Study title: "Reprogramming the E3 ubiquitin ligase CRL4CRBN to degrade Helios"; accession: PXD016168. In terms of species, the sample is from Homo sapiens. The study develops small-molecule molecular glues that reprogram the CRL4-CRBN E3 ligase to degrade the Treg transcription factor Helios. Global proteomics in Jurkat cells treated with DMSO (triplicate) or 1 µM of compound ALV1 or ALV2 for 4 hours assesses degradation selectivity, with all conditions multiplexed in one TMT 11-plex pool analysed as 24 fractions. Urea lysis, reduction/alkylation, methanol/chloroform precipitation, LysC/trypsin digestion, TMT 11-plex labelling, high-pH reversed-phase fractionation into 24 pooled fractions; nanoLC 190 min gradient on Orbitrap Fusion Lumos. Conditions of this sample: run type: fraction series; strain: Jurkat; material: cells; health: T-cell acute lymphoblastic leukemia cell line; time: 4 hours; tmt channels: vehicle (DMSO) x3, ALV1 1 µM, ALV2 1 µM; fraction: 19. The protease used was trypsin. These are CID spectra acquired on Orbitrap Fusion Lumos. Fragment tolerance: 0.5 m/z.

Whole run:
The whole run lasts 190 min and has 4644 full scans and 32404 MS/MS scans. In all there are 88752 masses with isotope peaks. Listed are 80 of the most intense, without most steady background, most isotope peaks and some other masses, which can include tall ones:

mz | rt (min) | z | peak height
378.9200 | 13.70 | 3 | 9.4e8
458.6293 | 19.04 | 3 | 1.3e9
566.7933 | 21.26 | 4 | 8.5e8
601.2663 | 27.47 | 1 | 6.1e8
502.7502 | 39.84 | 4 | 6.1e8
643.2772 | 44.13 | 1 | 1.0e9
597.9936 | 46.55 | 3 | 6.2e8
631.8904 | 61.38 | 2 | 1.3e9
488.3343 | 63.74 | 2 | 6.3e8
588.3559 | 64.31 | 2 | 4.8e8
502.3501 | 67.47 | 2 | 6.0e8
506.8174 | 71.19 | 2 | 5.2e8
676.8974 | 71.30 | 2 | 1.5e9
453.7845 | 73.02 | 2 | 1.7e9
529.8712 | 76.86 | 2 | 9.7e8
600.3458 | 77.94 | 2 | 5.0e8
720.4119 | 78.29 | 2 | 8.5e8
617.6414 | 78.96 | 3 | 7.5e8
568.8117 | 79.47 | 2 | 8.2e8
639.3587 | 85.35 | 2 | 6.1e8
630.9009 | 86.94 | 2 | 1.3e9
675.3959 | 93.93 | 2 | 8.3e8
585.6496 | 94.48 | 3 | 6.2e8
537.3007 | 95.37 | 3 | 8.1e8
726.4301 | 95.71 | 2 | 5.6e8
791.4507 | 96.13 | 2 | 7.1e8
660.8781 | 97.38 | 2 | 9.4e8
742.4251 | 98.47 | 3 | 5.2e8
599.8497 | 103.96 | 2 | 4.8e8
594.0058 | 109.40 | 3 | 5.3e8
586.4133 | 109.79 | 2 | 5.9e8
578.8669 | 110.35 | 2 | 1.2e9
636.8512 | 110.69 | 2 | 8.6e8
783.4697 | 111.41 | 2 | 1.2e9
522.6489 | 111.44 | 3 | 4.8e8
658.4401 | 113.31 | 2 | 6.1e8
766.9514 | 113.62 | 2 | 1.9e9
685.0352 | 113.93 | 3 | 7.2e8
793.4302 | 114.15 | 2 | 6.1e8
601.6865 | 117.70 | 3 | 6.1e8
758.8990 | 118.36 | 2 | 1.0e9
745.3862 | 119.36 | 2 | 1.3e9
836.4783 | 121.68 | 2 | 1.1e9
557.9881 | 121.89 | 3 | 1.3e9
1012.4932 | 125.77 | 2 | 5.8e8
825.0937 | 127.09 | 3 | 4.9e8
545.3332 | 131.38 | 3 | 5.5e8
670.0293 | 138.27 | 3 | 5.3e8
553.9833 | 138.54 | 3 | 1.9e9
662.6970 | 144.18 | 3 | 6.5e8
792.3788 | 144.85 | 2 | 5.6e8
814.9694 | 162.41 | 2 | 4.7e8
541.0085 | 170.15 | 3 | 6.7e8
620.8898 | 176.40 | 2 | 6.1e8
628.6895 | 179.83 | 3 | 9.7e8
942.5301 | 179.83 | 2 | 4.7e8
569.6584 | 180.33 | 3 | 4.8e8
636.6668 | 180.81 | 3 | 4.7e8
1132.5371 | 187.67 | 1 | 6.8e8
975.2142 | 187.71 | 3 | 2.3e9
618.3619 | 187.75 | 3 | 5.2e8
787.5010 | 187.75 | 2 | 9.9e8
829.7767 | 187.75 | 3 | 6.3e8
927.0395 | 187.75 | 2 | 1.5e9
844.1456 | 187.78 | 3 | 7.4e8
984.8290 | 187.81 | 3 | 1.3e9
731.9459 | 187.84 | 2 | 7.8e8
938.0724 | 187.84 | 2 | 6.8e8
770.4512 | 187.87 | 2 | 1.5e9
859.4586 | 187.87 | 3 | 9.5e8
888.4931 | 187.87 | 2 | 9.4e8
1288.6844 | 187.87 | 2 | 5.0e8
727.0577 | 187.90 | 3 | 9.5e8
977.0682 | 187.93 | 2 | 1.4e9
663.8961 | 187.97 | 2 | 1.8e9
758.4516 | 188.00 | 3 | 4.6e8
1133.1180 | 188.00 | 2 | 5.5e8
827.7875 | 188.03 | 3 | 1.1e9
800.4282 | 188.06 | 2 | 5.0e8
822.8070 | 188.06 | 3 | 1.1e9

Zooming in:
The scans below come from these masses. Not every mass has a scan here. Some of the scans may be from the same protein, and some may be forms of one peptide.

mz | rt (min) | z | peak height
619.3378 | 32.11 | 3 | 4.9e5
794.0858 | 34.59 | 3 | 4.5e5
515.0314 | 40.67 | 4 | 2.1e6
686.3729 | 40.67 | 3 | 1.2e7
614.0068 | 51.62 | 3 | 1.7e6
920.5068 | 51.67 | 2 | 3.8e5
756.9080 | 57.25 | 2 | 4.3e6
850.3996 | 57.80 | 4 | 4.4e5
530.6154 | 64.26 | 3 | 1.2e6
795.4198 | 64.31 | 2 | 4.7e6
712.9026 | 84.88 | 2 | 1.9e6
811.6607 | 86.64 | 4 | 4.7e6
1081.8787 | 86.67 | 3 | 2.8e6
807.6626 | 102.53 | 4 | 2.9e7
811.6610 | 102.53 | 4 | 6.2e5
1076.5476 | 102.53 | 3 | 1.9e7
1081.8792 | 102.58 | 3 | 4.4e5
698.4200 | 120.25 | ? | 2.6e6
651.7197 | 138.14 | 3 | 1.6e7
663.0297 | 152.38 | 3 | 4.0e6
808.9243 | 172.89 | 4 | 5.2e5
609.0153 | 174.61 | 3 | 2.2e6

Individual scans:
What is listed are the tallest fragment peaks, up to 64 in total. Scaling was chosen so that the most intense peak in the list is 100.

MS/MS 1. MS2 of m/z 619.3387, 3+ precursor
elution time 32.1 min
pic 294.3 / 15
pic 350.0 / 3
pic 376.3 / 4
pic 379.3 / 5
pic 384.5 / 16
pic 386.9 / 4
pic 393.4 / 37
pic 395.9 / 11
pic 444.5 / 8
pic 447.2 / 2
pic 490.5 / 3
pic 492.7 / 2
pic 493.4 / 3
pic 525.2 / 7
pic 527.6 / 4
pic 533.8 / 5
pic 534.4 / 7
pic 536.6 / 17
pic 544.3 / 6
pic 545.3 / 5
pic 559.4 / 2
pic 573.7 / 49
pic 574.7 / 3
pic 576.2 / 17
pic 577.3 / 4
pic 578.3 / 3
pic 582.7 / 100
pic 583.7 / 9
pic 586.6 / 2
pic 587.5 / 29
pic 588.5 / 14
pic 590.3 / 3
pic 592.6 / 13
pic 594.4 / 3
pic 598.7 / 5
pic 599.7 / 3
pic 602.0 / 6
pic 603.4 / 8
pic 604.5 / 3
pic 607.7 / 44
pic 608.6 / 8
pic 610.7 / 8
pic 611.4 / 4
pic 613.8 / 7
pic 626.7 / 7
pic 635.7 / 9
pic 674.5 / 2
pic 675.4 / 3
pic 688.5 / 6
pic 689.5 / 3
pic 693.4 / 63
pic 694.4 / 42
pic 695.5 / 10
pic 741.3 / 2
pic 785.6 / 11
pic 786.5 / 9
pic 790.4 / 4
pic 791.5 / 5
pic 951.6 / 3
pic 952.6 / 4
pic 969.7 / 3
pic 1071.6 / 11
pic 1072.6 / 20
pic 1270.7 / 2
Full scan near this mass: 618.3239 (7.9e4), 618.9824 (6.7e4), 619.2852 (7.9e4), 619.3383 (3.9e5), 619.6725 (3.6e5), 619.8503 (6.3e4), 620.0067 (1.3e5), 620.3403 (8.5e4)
Call: (tmt)-M(ox)TGSAPPPSPTPNK(tmt) (0.99)
Peak labels:
m/z 376.3: y1
m/z 490.5: y2
m/z 587.5: y3
m/z 294.3: y3++
m/z 688.5: y4
m/z 785.6: y5
m/z 393.4: y5++
m/z 969.7: y7
m/z 533.8: y8++
m/z 582.7: y9++
m/z 693.4: b5
m/z 790.4: b6
m/z 395.9: b6++
m/z 444.5: b7++
m/z 1071.6: b9
m/z 536.6: b9++
m/z 635.7: b11++
m/z 573.7: y9-H2O++
m/z 576.2: b10-H2O++
m/z 588.5: y3 isotope
m/z 689.5: y4 isotope

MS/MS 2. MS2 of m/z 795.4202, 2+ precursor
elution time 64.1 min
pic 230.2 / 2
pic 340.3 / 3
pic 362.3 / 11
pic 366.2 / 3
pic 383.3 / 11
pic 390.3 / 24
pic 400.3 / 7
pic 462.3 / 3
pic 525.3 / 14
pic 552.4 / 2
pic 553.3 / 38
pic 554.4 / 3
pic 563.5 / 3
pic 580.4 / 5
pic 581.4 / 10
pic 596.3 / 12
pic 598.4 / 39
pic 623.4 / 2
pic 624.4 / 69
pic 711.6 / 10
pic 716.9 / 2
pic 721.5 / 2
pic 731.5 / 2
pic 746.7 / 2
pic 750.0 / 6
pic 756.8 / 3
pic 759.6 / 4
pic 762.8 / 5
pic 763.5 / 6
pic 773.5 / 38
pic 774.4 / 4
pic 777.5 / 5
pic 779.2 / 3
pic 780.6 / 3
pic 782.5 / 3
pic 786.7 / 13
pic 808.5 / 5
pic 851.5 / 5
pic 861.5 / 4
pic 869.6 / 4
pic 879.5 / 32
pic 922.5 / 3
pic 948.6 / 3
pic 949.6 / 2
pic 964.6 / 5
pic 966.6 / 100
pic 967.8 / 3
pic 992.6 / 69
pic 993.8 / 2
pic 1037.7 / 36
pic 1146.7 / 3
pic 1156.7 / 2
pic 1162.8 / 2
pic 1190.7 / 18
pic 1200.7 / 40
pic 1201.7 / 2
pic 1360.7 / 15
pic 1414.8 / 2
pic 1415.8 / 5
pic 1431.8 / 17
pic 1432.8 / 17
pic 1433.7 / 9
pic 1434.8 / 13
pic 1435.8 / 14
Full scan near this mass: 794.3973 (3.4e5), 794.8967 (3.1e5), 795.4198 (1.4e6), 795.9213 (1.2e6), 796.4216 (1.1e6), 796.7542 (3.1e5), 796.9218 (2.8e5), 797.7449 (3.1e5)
Call: (tmt)-C(cam)YAPSAIPTPQR (0.99)
Peak labels:
m/z 400.3: y3
m/z 598.4: y5
m/z 711.6: y6
m/z 782.5: y7
m/z 869.6: y8
m/z 966.6: y9
m/z 1037.7: y10
m/z 1200.7: y11
m/z 390.3: b1
m/z 553.3: b2
m/z 624.4: b3
m/z 721.5: b4
m/z 808.5: b5
m/z 879.5: b6
m/z 992.6: b7
m/z 1190.7: b9
m/z 1415.8: b11
m/z 383.3: y3-NH3
m/z 580.4: y5-H2O
m/z 581.4: y5-NH3
m/z 948.6: y9-H2O
m/z 861.5: b6-H2O
m/z 362.3: a1
m/z 525.3: a2
m/z 596.3: a3
m/z 780.6: a5
m/z 964.6: a7
m/z 786.7: precursor-H2O++
m/z 554.4: b2 isotope
m/z 967.8: y9 isotope
m/z 993.8: b7 isotope
m/z 1201.7: y11 isotope

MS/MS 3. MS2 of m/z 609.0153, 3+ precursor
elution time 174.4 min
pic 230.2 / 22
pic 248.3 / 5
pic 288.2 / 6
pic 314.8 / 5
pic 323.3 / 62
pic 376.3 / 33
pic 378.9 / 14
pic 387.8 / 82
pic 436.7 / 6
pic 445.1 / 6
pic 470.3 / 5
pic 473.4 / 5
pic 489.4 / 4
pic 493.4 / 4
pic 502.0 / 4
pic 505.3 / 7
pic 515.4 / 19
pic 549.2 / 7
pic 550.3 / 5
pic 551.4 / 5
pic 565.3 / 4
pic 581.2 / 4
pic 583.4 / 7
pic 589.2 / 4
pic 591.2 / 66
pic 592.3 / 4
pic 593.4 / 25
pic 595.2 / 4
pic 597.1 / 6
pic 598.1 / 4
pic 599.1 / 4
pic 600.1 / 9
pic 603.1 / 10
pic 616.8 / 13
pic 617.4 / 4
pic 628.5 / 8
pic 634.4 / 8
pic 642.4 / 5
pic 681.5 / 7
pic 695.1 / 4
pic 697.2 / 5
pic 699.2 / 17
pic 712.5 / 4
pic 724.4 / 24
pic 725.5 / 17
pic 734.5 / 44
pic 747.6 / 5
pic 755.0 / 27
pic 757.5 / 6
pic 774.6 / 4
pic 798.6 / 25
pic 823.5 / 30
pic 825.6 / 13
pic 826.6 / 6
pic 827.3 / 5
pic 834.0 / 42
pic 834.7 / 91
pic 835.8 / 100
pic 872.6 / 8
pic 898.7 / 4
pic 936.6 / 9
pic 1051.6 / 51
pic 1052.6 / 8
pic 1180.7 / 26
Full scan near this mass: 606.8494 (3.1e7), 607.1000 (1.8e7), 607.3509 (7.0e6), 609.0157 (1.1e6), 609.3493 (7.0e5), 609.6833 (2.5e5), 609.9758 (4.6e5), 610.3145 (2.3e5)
Call: (tmt)-SFEMVLDEIRK(tmt) (0.99)
Peak labels:
m/z 376.3: y1
m/z 323.3: y3++
m/z 774.6: y4
m/z 387.8: y4++
m/z 502.0: y6++
m/z 616.8: y8++
m/z 681.5: y9++
m/z 755.0: y10++
m/z 593.4: b3
m/z 724.4: b4
m/z 823.5: b5
m/z 936.6: b6
m/z 1051.6: b7
m/z 1180.7: b8
m/z 591.2: b8++
m/z 515.4: y2-NH3
m/z 628.5: y3-NH3
m/z 757.5: y4-NH3
m/z 872.6: y5-NH3
m/z 565.3: a3
m/z 603.1: precursor-H2O+++
m/z 1052.6: b7 isotope

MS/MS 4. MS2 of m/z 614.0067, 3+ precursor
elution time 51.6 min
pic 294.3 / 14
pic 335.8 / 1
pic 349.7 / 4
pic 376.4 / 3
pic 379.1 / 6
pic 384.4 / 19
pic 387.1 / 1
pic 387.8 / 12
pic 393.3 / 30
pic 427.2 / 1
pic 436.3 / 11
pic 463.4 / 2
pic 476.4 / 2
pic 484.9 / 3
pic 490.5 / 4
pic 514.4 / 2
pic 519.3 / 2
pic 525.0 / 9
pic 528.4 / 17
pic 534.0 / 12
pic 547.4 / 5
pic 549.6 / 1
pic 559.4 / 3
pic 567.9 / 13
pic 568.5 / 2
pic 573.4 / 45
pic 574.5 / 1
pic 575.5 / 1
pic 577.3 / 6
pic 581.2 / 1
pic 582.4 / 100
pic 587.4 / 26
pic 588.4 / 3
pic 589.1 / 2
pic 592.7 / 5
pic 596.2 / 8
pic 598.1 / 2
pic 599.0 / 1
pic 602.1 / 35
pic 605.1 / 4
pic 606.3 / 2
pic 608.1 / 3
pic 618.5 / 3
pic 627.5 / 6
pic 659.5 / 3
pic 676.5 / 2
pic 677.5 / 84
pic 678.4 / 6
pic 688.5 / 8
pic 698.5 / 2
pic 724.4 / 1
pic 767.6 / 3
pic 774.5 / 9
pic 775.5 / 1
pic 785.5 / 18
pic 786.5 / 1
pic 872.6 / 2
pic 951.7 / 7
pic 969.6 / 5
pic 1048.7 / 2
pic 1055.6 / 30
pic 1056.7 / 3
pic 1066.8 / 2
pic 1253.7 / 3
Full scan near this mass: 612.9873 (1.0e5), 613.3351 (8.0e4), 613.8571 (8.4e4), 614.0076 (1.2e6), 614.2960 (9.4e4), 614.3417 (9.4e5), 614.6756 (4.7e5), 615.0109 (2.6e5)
Relative to scan 1, the neutral mass is about 16.00 Da lighter. Recurring here: that scan's y3, y3++, y4, y5, y5++, y7, y8++ and y9++. Moved by the same mass, divided by the ion's charge: scan 1's b5 to 677.5, b6 to 774.5, b6++ to 387.8, b7++ to 436.3, b9 to 1055.6.
Call: (tmt)-MTGSAPPPSPTPNK(tmt) (0.99)
Peak labels:
m/z 376.4: y1
m/z 490.5: y2
m/z 587.4: y3
m/z 294.3: y3++
m/z 688.5: y4
m/z 785.5: y5
m/z 393.3: y5++
m/z 872.6: y6
m/z 969.6: y7
m/z 534.0: y8++
m/z 582.4: y9++
m/z 519.3: b3
m/z 677.5: b5
m/z 774.5: b6
m/z 387.8: b6++
m/z 436.3: b7++
m/z 484.9: b8++
m/z 1055.6: b9
m/z 528.4: b9++
m/z 1253.7: b11
m/z 627.5: b11++
m/z 767.6: y5-H2O
m/z 951.7: y7-H2O
m/z 525.0: y8-H2O++
m/z 573.4: y9-H2O++
m/z 659.5: b5-H2O
m/z 567.9: b10-H2O++
m/z 608.1: precursor-H2O+++
m/z 678.4: b5 isotope
m/z 775.5: b6 isotope
m/z 786.5: y5 isotope
m/z 1056.7: b9 isotope

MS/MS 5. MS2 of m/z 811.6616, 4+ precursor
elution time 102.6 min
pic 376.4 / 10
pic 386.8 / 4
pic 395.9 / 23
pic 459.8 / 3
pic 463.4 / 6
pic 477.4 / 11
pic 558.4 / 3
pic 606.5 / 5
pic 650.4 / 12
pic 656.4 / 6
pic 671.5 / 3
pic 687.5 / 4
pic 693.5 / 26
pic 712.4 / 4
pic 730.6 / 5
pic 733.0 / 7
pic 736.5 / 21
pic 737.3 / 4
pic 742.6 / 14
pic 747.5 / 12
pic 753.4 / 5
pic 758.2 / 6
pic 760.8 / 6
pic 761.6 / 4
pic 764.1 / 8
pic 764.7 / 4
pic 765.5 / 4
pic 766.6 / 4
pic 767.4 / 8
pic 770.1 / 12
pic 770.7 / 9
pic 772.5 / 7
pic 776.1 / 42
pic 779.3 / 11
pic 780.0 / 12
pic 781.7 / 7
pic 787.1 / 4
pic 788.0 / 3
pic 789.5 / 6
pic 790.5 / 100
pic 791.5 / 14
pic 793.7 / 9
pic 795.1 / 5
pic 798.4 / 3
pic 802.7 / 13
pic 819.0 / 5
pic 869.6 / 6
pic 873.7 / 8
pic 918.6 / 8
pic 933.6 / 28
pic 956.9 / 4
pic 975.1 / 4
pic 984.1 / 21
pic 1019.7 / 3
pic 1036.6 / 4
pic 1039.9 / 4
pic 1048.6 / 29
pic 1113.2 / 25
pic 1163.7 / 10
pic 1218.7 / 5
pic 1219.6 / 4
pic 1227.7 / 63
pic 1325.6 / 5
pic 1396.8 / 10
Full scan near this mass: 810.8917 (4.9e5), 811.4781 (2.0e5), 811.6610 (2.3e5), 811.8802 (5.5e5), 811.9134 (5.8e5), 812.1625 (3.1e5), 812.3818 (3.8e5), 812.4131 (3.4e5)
Call: (tmt)-K(tmt)PFM(ox)LDEEGDTQTEETQPSETK(tmt) (0.99)
Peak labels:
m/z 376.4: y1
m/z 477.4: y2
m/z 606.5: y3
m/z 693.5: y4
m/z 790.5: y5
m/z 395.9: y5++
m/z 918.6: y6
m/z 459.8: y6++
m/z 733.0: b8++
m/z 819.0: b10++
m/z 869.6: b11++
m/z 933.6: b12++
m/z 984.1: b13++
m/z 1048.6: b14++
m/z 1113.2: b15++
m/z 1163.7: b16++
m/z 1227.7: b17++
m/z 772.5: y5-H2O
m/z 791.5: y5 isotope

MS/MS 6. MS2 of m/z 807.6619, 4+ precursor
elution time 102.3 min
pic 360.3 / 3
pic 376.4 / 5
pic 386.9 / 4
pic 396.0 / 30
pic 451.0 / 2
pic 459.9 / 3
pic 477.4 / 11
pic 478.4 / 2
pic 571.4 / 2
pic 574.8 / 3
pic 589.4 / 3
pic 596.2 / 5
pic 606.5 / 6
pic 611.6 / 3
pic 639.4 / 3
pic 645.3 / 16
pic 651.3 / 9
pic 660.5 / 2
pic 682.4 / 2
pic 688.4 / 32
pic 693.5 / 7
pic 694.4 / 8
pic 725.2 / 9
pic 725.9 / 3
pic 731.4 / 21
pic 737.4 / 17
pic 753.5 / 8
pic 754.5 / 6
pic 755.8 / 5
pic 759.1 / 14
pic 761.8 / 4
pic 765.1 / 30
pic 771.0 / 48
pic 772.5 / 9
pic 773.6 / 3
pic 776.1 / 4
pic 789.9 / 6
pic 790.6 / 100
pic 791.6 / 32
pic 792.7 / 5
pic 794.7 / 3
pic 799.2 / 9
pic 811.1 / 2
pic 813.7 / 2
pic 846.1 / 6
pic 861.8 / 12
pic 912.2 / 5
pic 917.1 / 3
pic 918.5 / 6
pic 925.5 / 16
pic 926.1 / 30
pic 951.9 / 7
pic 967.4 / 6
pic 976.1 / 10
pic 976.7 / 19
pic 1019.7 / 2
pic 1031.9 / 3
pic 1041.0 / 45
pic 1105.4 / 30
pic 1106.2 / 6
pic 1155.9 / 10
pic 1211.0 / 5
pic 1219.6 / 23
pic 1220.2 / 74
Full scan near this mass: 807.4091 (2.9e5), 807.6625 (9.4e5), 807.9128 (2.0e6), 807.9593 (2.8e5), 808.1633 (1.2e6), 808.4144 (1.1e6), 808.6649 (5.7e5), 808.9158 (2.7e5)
Against scan 5, this peptide measures about 16.00 Da lighter. Shared peaks include that scan's y1, y2, y3, y4, y5, y5++ and y6. Moved by the same mass, divided by the ion's charge: that scan's b8++ to 725.2, b12++ to 925.5, b13++ to 976.1, b14++ to 1041.0, b15++ to 1105.4.
Call: (tmt)-K(tmt)PFMLDEEGDTQTEETQPSETK(tmt) (0.99)
Peak labels:
m/z 376.4: y1
m/z 477.4: y2
m/z 606.5: y3
m/z 693.5: y4
m/z 790.6: y5
m/z 396.0: y5++
m/z 918.5: y6
m/z 725.2: b8++
m/z 925.5: b12++
m/z 976.1: b13++
m/z 1041.0: b14++
m/z 1105.4: b15++
m/z 1155.9: b16++
m/z 1219.6: b17++
m/z 589.4: y3-NH3
m/z 772.5: y5-H2O
m/z 861.8: y13++ or b11++
m/z 478.4: y2 isotope
m/z 773.6: y5-H2O isotope
m/z 791.6: y5 isotope

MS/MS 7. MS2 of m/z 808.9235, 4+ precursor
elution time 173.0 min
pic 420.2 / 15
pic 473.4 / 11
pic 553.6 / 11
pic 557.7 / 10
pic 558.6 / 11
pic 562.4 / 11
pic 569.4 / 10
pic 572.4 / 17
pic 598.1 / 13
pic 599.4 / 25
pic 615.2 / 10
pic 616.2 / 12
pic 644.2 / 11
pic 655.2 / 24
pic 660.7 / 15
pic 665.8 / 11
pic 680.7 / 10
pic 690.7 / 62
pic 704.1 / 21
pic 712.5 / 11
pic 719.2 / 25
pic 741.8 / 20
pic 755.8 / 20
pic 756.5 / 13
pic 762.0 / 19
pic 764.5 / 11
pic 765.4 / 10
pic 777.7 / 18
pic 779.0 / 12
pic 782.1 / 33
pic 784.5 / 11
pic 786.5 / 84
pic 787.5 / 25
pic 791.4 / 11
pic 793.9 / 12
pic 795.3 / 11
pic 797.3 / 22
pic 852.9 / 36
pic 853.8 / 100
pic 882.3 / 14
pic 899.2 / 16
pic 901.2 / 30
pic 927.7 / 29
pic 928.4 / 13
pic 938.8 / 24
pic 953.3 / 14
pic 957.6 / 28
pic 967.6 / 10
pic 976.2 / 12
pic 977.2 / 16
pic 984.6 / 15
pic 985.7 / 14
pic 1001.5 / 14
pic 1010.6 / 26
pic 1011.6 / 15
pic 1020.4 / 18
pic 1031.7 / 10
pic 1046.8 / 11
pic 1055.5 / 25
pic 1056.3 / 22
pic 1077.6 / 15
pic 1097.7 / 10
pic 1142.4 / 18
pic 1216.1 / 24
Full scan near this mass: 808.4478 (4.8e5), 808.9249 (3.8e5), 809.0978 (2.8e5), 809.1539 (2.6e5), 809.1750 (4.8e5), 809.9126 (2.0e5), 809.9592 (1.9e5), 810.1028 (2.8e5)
Call: (tmt)-VVTSEQHIPVSANLPSGYLGYQELGMGR with an M+1 precursor (0.60) / another sequence or form (0.40)
Peak labels:
m/z 420.2: y4
m/z 953.3: y8
m/z 764.5: y14++
m/z 704.1: b11++
m/z 852.9: b14++
m/z 562.4: b8++ or y10++
m/z 1010.6: b7 or y9
m/z 1055.5: y20++ or b18++

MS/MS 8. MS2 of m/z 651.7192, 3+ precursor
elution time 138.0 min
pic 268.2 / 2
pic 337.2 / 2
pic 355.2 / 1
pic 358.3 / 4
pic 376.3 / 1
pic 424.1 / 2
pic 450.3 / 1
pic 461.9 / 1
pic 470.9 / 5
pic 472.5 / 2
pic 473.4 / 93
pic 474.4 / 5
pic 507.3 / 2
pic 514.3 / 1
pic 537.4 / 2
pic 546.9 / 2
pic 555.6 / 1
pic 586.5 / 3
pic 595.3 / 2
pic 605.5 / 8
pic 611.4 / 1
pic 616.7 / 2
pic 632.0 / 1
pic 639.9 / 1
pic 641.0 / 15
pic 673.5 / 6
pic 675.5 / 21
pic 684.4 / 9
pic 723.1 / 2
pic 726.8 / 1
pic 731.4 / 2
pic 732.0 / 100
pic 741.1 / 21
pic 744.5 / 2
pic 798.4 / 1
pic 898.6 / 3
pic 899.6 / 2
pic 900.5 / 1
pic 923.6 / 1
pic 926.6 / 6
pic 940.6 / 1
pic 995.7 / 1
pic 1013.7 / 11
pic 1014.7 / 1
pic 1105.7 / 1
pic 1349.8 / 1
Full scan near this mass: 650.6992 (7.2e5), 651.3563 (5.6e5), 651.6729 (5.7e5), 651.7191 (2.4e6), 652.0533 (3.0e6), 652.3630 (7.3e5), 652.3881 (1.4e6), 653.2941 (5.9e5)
Call: (tmt)-QPGVDSLSPVASLPK(tmt) (0.99)
Peak labels:
m/z 473.4: y2
m/z 586.5: y3
m/z 673.5: y4
m/z 940.6: y7
m/z 470.9: y7++
m/z 358.3: b1
m/z 926.6: b7
m/z 1013.7: b8
m/z 641.0: b11++
m/z 684.4: b12++
m/z 675.5: b12-H2O++
m/z 732.0: b13-H2O++
m/z 898.6: a7
m/z 741.1: b13++ or y13-H2O++
m/z 474.4: y2 isotope
m/z 1014.7: b8 isotope

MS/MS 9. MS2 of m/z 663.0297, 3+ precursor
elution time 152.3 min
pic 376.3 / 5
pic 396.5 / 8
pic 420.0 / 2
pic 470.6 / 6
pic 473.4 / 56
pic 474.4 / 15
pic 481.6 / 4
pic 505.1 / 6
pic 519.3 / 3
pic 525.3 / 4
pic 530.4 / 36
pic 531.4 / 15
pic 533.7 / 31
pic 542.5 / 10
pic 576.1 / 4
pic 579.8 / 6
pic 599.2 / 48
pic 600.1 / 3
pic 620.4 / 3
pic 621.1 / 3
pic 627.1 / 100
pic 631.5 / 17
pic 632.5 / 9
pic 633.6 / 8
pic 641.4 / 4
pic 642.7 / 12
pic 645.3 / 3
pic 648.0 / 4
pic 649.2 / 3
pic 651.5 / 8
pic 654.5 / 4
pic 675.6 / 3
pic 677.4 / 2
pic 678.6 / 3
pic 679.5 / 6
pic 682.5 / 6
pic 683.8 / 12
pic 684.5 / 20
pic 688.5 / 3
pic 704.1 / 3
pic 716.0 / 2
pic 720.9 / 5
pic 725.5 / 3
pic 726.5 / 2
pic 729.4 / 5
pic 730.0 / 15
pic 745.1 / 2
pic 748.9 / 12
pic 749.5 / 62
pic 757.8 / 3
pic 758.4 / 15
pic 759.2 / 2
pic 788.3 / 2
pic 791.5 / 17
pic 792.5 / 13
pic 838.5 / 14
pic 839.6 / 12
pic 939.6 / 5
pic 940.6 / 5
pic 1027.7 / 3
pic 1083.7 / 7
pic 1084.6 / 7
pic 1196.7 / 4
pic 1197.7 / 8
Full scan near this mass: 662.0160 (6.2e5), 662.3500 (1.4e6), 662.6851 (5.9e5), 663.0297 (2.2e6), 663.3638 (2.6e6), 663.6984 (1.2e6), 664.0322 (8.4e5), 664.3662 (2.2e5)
Call: (tmt)-NYFAITSGIC(cam)TGPK(tmt) (0.99)
Peak labels:
m/z 376.3: y1
m/z 473.4: y2
m/z 530.4: y3
m/z 631.5: y4
m/z 791.5: y5
m/z 396.5: y5++
m/z 481.6: y7++
m/z 654.5: b3
m/z 725.5: b4
m/z 838.5: b5
m/z 939.6: b6
m/z 1083.7: b8
m/z 542.5: b8++
m/z 1196.7: b9
m/z 599.2: b9++
m/z 748.9: b12-H2O++
m/z 474.4: y2 isotope
m/z 531.4: y3 isotope
m/z 632.5: y4 isotope

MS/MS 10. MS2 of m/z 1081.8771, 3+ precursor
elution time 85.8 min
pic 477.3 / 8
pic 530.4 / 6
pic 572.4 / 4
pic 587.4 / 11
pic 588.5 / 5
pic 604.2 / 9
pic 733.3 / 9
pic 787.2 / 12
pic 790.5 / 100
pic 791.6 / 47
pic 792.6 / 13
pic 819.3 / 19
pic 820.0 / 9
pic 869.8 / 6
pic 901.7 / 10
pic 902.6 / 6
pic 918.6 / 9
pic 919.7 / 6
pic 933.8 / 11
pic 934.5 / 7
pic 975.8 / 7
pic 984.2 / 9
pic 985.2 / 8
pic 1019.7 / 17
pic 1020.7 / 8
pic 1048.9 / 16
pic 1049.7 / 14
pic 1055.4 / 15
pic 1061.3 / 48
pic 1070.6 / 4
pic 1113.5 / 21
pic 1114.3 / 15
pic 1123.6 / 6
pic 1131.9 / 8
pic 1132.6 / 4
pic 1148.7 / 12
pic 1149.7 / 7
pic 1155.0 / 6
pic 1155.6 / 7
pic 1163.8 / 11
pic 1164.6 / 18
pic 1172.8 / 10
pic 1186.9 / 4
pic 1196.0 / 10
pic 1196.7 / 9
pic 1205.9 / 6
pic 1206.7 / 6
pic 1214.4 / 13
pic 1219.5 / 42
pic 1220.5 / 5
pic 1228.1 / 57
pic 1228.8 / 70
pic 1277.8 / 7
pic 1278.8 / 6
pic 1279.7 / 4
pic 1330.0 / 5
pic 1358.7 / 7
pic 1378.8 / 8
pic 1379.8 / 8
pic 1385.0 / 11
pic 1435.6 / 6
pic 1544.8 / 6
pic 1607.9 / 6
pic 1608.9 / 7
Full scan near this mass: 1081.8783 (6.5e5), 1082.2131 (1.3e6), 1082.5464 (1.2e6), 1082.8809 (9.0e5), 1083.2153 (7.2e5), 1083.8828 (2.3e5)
Same neutral mass as scan 5, at another charge, but 17 min earlier. Shared peaks include that scan's b13++, b14++, b15++, b16++, b17++, y2, y5 and y6.
Call: (tmt)-K(tmt)PFM(ox)LDEEGDTQTEETQPSETK(tmt) (0.99)
Peak labels:
m/z 477.3: y2
m/z 790.5: y5
m/z 918.6: y6
m/z 1148.7: y8
m/z 1277.8: y9
m/z 1378.8: y10
m/z 1607.9: y12
m/z 587.4: b1
m/z 604.2: b6++
m/z 733.3: b8++
m/z 819.3: b10++
m/z 869.8: b11++
m/z 933.8: b12++
m/z 984.2: b13++
m/z 1048.9: b14++
m/z 1113.5: b15++
m/z 1163.8: b16++
m/z 1228.1: b17++
m/z 1608.9: a10
m/z 1019.7: y7 or y16++
m/z 791.6: y5 isotope
m/z 919.7: y6 isotope
m/z 1149.7: y8 isotope
m/z 1278.8: y9 isotope
m/z 1379.8: y10 isotope

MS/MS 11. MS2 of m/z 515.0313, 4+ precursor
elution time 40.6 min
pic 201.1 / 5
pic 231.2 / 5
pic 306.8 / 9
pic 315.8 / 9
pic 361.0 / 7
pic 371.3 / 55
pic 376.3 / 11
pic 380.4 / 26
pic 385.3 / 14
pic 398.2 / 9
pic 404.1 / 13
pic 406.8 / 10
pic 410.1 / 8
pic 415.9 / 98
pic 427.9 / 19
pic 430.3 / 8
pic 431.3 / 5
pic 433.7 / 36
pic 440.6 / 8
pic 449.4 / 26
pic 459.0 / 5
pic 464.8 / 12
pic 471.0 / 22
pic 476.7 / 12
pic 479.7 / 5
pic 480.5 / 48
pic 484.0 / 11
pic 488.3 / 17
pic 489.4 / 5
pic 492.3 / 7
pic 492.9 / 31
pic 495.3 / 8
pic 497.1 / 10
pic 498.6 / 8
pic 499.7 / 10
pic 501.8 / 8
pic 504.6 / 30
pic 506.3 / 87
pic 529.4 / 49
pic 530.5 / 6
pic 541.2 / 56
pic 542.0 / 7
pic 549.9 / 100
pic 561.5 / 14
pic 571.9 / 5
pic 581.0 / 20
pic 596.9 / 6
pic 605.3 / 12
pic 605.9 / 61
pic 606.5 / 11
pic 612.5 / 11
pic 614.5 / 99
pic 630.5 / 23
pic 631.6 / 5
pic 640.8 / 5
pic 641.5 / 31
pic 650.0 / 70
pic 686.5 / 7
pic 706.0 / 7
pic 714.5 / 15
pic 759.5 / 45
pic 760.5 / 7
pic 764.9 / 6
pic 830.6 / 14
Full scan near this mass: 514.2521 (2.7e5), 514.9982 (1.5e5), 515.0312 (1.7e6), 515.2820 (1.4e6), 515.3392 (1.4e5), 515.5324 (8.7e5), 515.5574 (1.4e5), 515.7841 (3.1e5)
Call: (tmt)-SLVTEAENSQHQQK(tmt) (0.99)
Peak labels:
m/z 376.3: y1
m/z 385.3: y4++
m/z 449.4: y5++
m/z 492.9: y6++
m/z 549.9: y7++
m/z 650.0: y9++
m/z 433.7: y9+++
m/z 714.5: y10++
m/z 476.7: y10+++
m/z 764.9: y11++
m/z 430.3: b2
m/z 529.4: b3
m/z 630.5: b4
m/z 759.5: b5
m/z 830.6: b6
m/z 480.5: b7++
m/z 581.0: b9++
m/z 612.5: b4-H2O
m/z 571.9: b9-H2O++
m/z 614.5: y8++ or y3-H2O
m/z 530.5: b3 isotope
m/z 631.6: b4 isotope
m/z 760.5: b5 isotope

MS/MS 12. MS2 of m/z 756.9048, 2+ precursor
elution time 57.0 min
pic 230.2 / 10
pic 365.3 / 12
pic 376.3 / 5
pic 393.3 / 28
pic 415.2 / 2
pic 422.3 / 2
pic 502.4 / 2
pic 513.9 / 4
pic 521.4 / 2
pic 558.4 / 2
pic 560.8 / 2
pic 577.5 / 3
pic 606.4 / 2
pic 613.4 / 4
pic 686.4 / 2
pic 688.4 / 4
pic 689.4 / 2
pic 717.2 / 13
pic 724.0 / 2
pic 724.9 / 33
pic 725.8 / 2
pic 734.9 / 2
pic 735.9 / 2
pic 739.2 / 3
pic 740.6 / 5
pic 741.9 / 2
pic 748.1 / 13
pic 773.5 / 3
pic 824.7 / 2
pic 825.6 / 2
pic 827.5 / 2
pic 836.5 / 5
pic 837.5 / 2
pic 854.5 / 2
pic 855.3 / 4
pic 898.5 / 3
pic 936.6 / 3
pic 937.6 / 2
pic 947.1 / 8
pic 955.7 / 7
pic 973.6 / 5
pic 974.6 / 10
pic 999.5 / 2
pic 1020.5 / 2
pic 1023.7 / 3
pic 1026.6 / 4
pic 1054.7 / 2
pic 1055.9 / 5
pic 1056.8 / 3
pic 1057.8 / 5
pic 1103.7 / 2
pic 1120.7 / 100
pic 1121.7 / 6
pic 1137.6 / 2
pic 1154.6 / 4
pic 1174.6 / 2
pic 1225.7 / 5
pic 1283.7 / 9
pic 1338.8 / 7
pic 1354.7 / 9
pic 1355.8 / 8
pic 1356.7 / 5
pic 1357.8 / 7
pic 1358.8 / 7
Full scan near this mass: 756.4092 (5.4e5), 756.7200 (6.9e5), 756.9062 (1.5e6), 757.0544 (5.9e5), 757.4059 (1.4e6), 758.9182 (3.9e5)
Call: (tmt)-YPSYSQAQALR (0.99)
Peak labels:
m/z 558.4: y5
m/z 686.4: y6
m/z 773.5: y7
m/z 936.6: y8
m/z 1023.7: y9
m/z 1120.7: y10
m/z 393.3: b1
m/z 577.5: b3
m/z 740.6: b4
m/z 827.5: b5
m/z 955.7: b6
m/z 1026.6: b7
m/z 1154.6: b8
m/z 1225.7: b9
m/z 1338.8: b10
m/z 1103.7: y10-NH3
m/z 1137.6: b8-NH3
m/z 365.3: a1
m/z 748.1: precursor-H2O++
m/z 1121.7: y10 isotope

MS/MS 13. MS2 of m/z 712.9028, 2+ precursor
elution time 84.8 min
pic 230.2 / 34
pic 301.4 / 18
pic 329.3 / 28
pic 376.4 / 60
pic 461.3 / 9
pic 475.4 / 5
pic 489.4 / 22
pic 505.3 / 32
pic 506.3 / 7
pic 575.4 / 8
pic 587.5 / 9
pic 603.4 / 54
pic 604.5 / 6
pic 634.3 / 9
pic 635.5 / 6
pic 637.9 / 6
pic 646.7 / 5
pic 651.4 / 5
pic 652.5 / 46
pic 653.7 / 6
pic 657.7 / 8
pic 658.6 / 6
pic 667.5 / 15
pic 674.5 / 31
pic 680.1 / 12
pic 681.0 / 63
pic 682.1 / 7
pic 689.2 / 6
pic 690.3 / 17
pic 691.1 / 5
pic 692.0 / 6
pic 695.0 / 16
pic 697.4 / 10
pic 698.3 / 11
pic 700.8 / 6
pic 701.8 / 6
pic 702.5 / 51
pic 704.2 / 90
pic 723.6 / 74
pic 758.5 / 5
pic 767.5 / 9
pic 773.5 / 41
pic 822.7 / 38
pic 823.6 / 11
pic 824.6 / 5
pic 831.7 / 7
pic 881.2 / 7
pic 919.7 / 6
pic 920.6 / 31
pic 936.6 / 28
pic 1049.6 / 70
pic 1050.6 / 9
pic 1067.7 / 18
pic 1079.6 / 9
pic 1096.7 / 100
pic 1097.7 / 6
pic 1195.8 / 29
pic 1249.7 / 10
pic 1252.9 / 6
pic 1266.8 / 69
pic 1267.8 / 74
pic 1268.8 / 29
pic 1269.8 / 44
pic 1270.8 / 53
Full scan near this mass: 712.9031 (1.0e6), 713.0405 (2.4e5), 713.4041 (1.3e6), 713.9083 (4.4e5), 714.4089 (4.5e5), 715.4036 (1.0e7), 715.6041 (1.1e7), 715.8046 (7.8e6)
Call: (tmt)-VC(cam)NVAFEK(tmt) (0.99)
Peak labels:
m/z 376.4: y1
m/z 505.3: y2
m/z 652.5: y3
m/z 723.6: y4
m/z 822.7: y5
m/z 936.6: y6
m/z 1096.7: y7
m/z 329.3: b1
m/z 489.4: b2
m/z 603.4: b3
m/z 702.5: b4
m/z 773.5: b5
m/z 920.6: b6
m/z 1049.6: b7
m/z 919.7: y6-NH3
m/z 1079.6: y7-NH3
m/z 301.4: a1
m/z 461.3: a2
m/z 575.4: a3
m/z 704.2: precursor-H2O++
m/z 506.3: y2 isotope
m/z 604.5: b3 isotope
m/z 653.7: y3 isotope
m/z 823.6: y5 isotope
m/z 1050.6: b7 isotope
m/z 1097.7: y7 isotope

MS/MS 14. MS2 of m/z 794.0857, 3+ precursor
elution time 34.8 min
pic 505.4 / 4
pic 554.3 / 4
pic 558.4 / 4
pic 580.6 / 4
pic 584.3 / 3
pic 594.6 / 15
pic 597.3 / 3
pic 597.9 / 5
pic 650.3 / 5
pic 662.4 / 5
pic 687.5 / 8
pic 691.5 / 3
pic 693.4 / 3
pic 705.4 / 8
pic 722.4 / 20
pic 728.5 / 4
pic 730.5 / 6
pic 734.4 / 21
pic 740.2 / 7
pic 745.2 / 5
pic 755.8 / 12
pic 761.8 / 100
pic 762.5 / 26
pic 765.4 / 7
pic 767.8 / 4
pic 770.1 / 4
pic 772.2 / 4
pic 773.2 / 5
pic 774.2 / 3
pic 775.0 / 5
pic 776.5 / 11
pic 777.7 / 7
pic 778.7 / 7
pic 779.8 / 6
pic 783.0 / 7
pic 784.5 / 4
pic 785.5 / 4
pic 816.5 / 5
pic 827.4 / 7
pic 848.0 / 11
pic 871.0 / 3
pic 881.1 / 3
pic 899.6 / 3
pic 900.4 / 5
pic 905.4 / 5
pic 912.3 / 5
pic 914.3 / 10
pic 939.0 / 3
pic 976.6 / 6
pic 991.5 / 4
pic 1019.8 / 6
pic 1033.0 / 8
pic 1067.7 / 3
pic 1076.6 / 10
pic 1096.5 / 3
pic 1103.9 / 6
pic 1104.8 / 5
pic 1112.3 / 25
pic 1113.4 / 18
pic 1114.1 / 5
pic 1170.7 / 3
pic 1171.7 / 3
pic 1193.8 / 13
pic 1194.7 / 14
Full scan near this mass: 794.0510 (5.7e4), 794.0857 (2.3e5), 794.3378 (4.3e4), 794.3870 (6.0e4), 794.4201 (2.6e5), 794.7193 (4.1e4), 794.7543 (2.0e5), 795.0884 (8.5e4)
Call: (tmt)-SLQEEQSRPPTAVSSPGGPAR (0.99)
Peak labels:
m/z 554.3: y6
m/z 728.5: y8
m/z 1193.8: y13
m/z 558.4: b3
m/z 687.5: b4
m/z 816.5: b5
m/z 594.6: b8++
m/z 914.3: b15++

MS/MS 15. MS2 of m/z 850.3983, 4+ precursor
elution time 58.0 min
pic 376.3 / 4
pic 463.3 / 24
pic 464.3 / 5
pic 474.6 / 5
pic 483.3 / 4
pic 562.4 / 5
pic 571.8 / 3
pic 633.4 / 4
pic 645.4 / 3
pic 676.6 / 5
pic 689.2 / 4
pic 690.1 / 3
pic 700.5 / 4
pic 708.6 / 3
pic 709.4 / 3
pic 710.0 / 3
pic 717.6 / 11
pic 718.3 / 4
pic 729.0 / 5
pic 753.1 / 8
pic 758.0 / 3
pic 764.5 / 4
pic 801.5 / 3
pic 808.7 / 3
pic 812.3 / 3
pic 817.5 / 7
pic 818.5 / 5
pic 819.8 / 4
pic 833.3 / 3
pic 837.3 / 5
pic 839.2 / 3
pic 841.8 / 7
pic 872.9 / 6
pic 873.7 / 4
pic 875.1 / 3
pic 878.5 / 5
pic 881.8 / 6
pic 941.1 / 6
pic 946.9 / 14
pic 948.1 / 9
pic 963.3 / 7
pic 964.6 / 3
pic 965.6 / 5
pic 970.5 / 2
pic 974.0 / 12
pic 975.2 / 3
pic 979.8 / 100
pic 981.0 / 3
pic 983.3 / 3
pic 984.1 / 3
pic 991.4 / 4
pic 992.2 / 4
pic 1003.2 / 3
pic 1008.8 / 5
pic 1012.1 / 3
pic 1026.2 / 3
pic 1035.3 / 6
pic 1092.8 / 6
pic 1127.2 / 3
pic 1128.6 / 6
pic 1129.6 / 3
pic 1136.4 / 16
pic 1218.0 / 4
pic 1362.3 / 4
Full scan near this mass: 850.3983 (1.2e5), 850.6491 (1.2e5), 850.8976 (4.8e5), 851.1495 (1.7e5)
Call: (tmt)-SSTQMNSYSDSGYQEAGSFHNSQNVSK(tmt) (0.99)
Peak labels:
m/z 463.3: y2
m/z 562.4: y3
m/z 676.6: y4
m/z 717.6: y11++
m/z 817.5: y13++
m/z 1136.4: y19++
m/z 633.4: b4
m/z 764.5: b5
m/z 878.5: b6
m/z 965.6: b7
m/z 1128.6: b8
m/z 948.1: b15++
m/z 1012.1: b17++
m/z 1362.3: b23++
m/z 979.8: b25+++
m/z 464.3: y2 isotope
m/z 1129.6: b8 isotope

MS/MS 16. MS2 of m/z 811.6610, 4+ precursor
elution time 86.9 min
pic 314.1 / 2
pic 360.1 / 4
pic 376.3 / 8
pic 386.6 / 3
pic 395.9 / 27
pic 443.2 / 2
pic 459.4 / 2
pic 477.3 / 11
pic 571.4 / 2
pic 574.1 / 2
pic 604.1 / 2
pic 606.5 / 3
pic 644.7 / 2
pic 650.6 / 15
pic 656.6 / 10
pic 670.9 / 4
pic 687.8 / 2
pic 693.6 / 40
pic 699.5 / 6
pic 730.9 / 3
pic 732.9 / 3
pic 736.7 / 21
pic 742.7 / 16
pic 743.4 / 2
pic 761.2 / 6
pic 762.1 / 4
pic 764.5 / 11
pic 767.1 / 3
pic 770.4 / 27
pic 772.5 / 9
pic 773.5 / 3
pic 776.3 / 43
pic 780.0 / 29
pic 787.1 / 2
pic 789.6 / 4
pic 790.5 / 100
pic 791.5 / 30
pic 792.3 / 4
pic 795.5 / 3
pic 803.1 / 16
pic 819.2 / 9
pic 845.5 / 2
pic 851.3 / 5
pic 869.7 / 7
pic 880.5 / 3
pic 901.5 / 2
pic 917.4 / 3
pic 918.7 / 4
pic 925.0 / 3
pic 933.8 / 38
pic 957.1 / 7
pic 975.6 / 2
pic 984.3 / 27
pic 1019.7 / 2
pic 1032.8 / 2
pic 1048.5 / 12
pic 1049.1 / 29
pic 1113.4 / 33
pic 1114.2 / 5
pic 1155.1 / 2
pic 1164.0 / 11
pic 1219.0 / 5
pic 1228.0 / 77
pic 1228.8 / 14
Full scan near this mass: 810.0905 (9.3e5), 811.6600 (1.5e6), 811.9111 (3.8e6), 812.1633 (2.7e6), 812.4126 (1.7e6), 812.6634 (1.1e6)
The same precursor as scan 5, but 16 min earlier. The peaks in common include that scan's b17++, y1, y2, y3, y4, y5, y5++ and y6.
Call: (tmt)-K(tmt)PFM(ox)LDEEGDTQTEETQPSETK(tmt) (0.99)
Peak labels:
m/z 376.3: y1
m/z 477.3: y2
m/z 606.5: y3
m/z 693.6: y4
m/z 790.5: y5
m/z 395.9: y5++
m/z 918.7: y6
m/z 819.2: b10++
m/z 869.7: b11++
m/z 933.8: b12++
m/z 984.3: b13++
m/z 1048.5: b14++
m/z 1113.4: b15++
m/z 1164.0: b16++
m/z 1228.0: b17++
m/z 459.4: y2-H2O
m/z 772.5: y5-H2O
m/z 901.5: y6-NH3
m/z 656.6: a2
m/z 791.5: y5 isotope

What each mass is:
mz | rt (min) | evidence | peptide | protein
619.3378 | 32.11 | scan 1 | (tmt)-M(ox)TGSAPPPSPTPNK(tmt) | ZMYM2
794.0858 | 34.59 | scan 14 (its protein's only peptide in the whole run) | (tmt)-SLQEEQSRPPTAVSSPGGPAR | SLC4A1AP (rests on one peptide)
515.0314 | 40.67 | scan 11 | (tmt)-SLVTEAENSQHQQK(tmt) | EPB41
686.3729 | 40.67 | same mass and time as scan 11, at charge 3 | (tmt)-SLVTEAENSQHQQK(tmt) | EPB41
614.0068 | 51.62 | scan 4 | (tmt)-MTGSAPPPSPTPNK(tmt) | ZMYM2
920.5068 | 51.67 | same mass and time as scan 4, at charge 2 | (tmt)-MTGSAPPPSPTPNK(tmt) | ZMYM2
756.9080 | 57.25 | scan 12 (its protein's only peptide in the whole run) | (tmt)-YPSYSQAQALR | JMJD7 (rests on one peptide)
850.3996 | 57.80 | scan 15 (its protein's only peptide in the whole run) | (tmt)-SSTQMNSYSDSGYQEAGSFHNSQNVSK(tmt) | PKP4 (rests on one peptide)
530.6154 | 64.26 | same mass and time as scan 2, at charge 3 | (tmt)-C(cam)YAPSAIPTPQR | PROSER1
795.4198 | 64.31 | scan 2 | (tmt)-C(cam)YAPSAIPTPQR | PROSER1
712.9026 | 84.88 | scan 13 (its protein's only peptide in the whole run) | (tmt)-VC(cam)NVAFEK(tmt) | PPP1R3D (rests on one peptide)
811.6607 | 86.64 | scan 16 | (tmt)-K(tmt)PFM(ox)LDEEGDTQTEETQPSETK(tmt) | EIF2S2
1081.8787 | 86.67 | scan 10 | (tmt)-K(tmt)PFM(ox)LDEEGDTQTEETQPSETK(tmt) | EIF2S2
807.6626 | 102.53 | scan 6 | (tmt)-K(tmt)PFMLDEEGDTQTEETQPSETK(tmt) | EIF2S2
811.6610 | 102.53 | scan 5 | (tmt)-K(tmt)PFM(ox)LDEEGDTQTEETQPSETK(tmt) | EIF2S2
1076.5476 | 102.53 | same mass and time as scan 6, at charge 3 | (tmt)-K(tmt)PFMLDEEGDTQTEETQPSETK(tmt) | EIF2S2
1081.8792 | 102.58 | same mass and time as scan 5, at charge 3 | (tmt)-K(tmt)PFM(ox)LDEEGDTQTEETQPSETK(tmt) | EIF2S2
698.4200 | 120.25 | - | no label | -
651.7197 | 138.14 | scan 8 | (tmt)-QPGVDSLSPVASLPK(tmt) | ZMYM2
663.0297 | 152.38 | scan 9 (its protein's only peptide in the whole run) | (tmt)-NYFAITSGIC(cam)TGPK(tmt) | FIGNL1 (rests on one peptide)
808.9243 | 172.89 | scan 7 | (tmt)-VVTSEQHIPVSANLPSGYLGYQELGMGR with an M+1 precursor (uncertain) | DOCK9, if the peptide is right
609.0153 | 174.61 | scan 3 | (tmt)-SFEMVLDEIRK(tmt) | PROSER1

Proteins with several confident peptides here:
- Scans 1, 4 and 8: 2 peptides of Zinc finger MYM-type protein 2 (ZMYM2, Q9UBW7). These scans cover residues 298-312 and 830-843 of its 1377 residues.
- Scans 2 and 3: 2 peptides of Proline and serine-rich protein 1 (PROSER1, Q86XN7). These scans cover residues 5-15 and 518-529 of its 944 residues.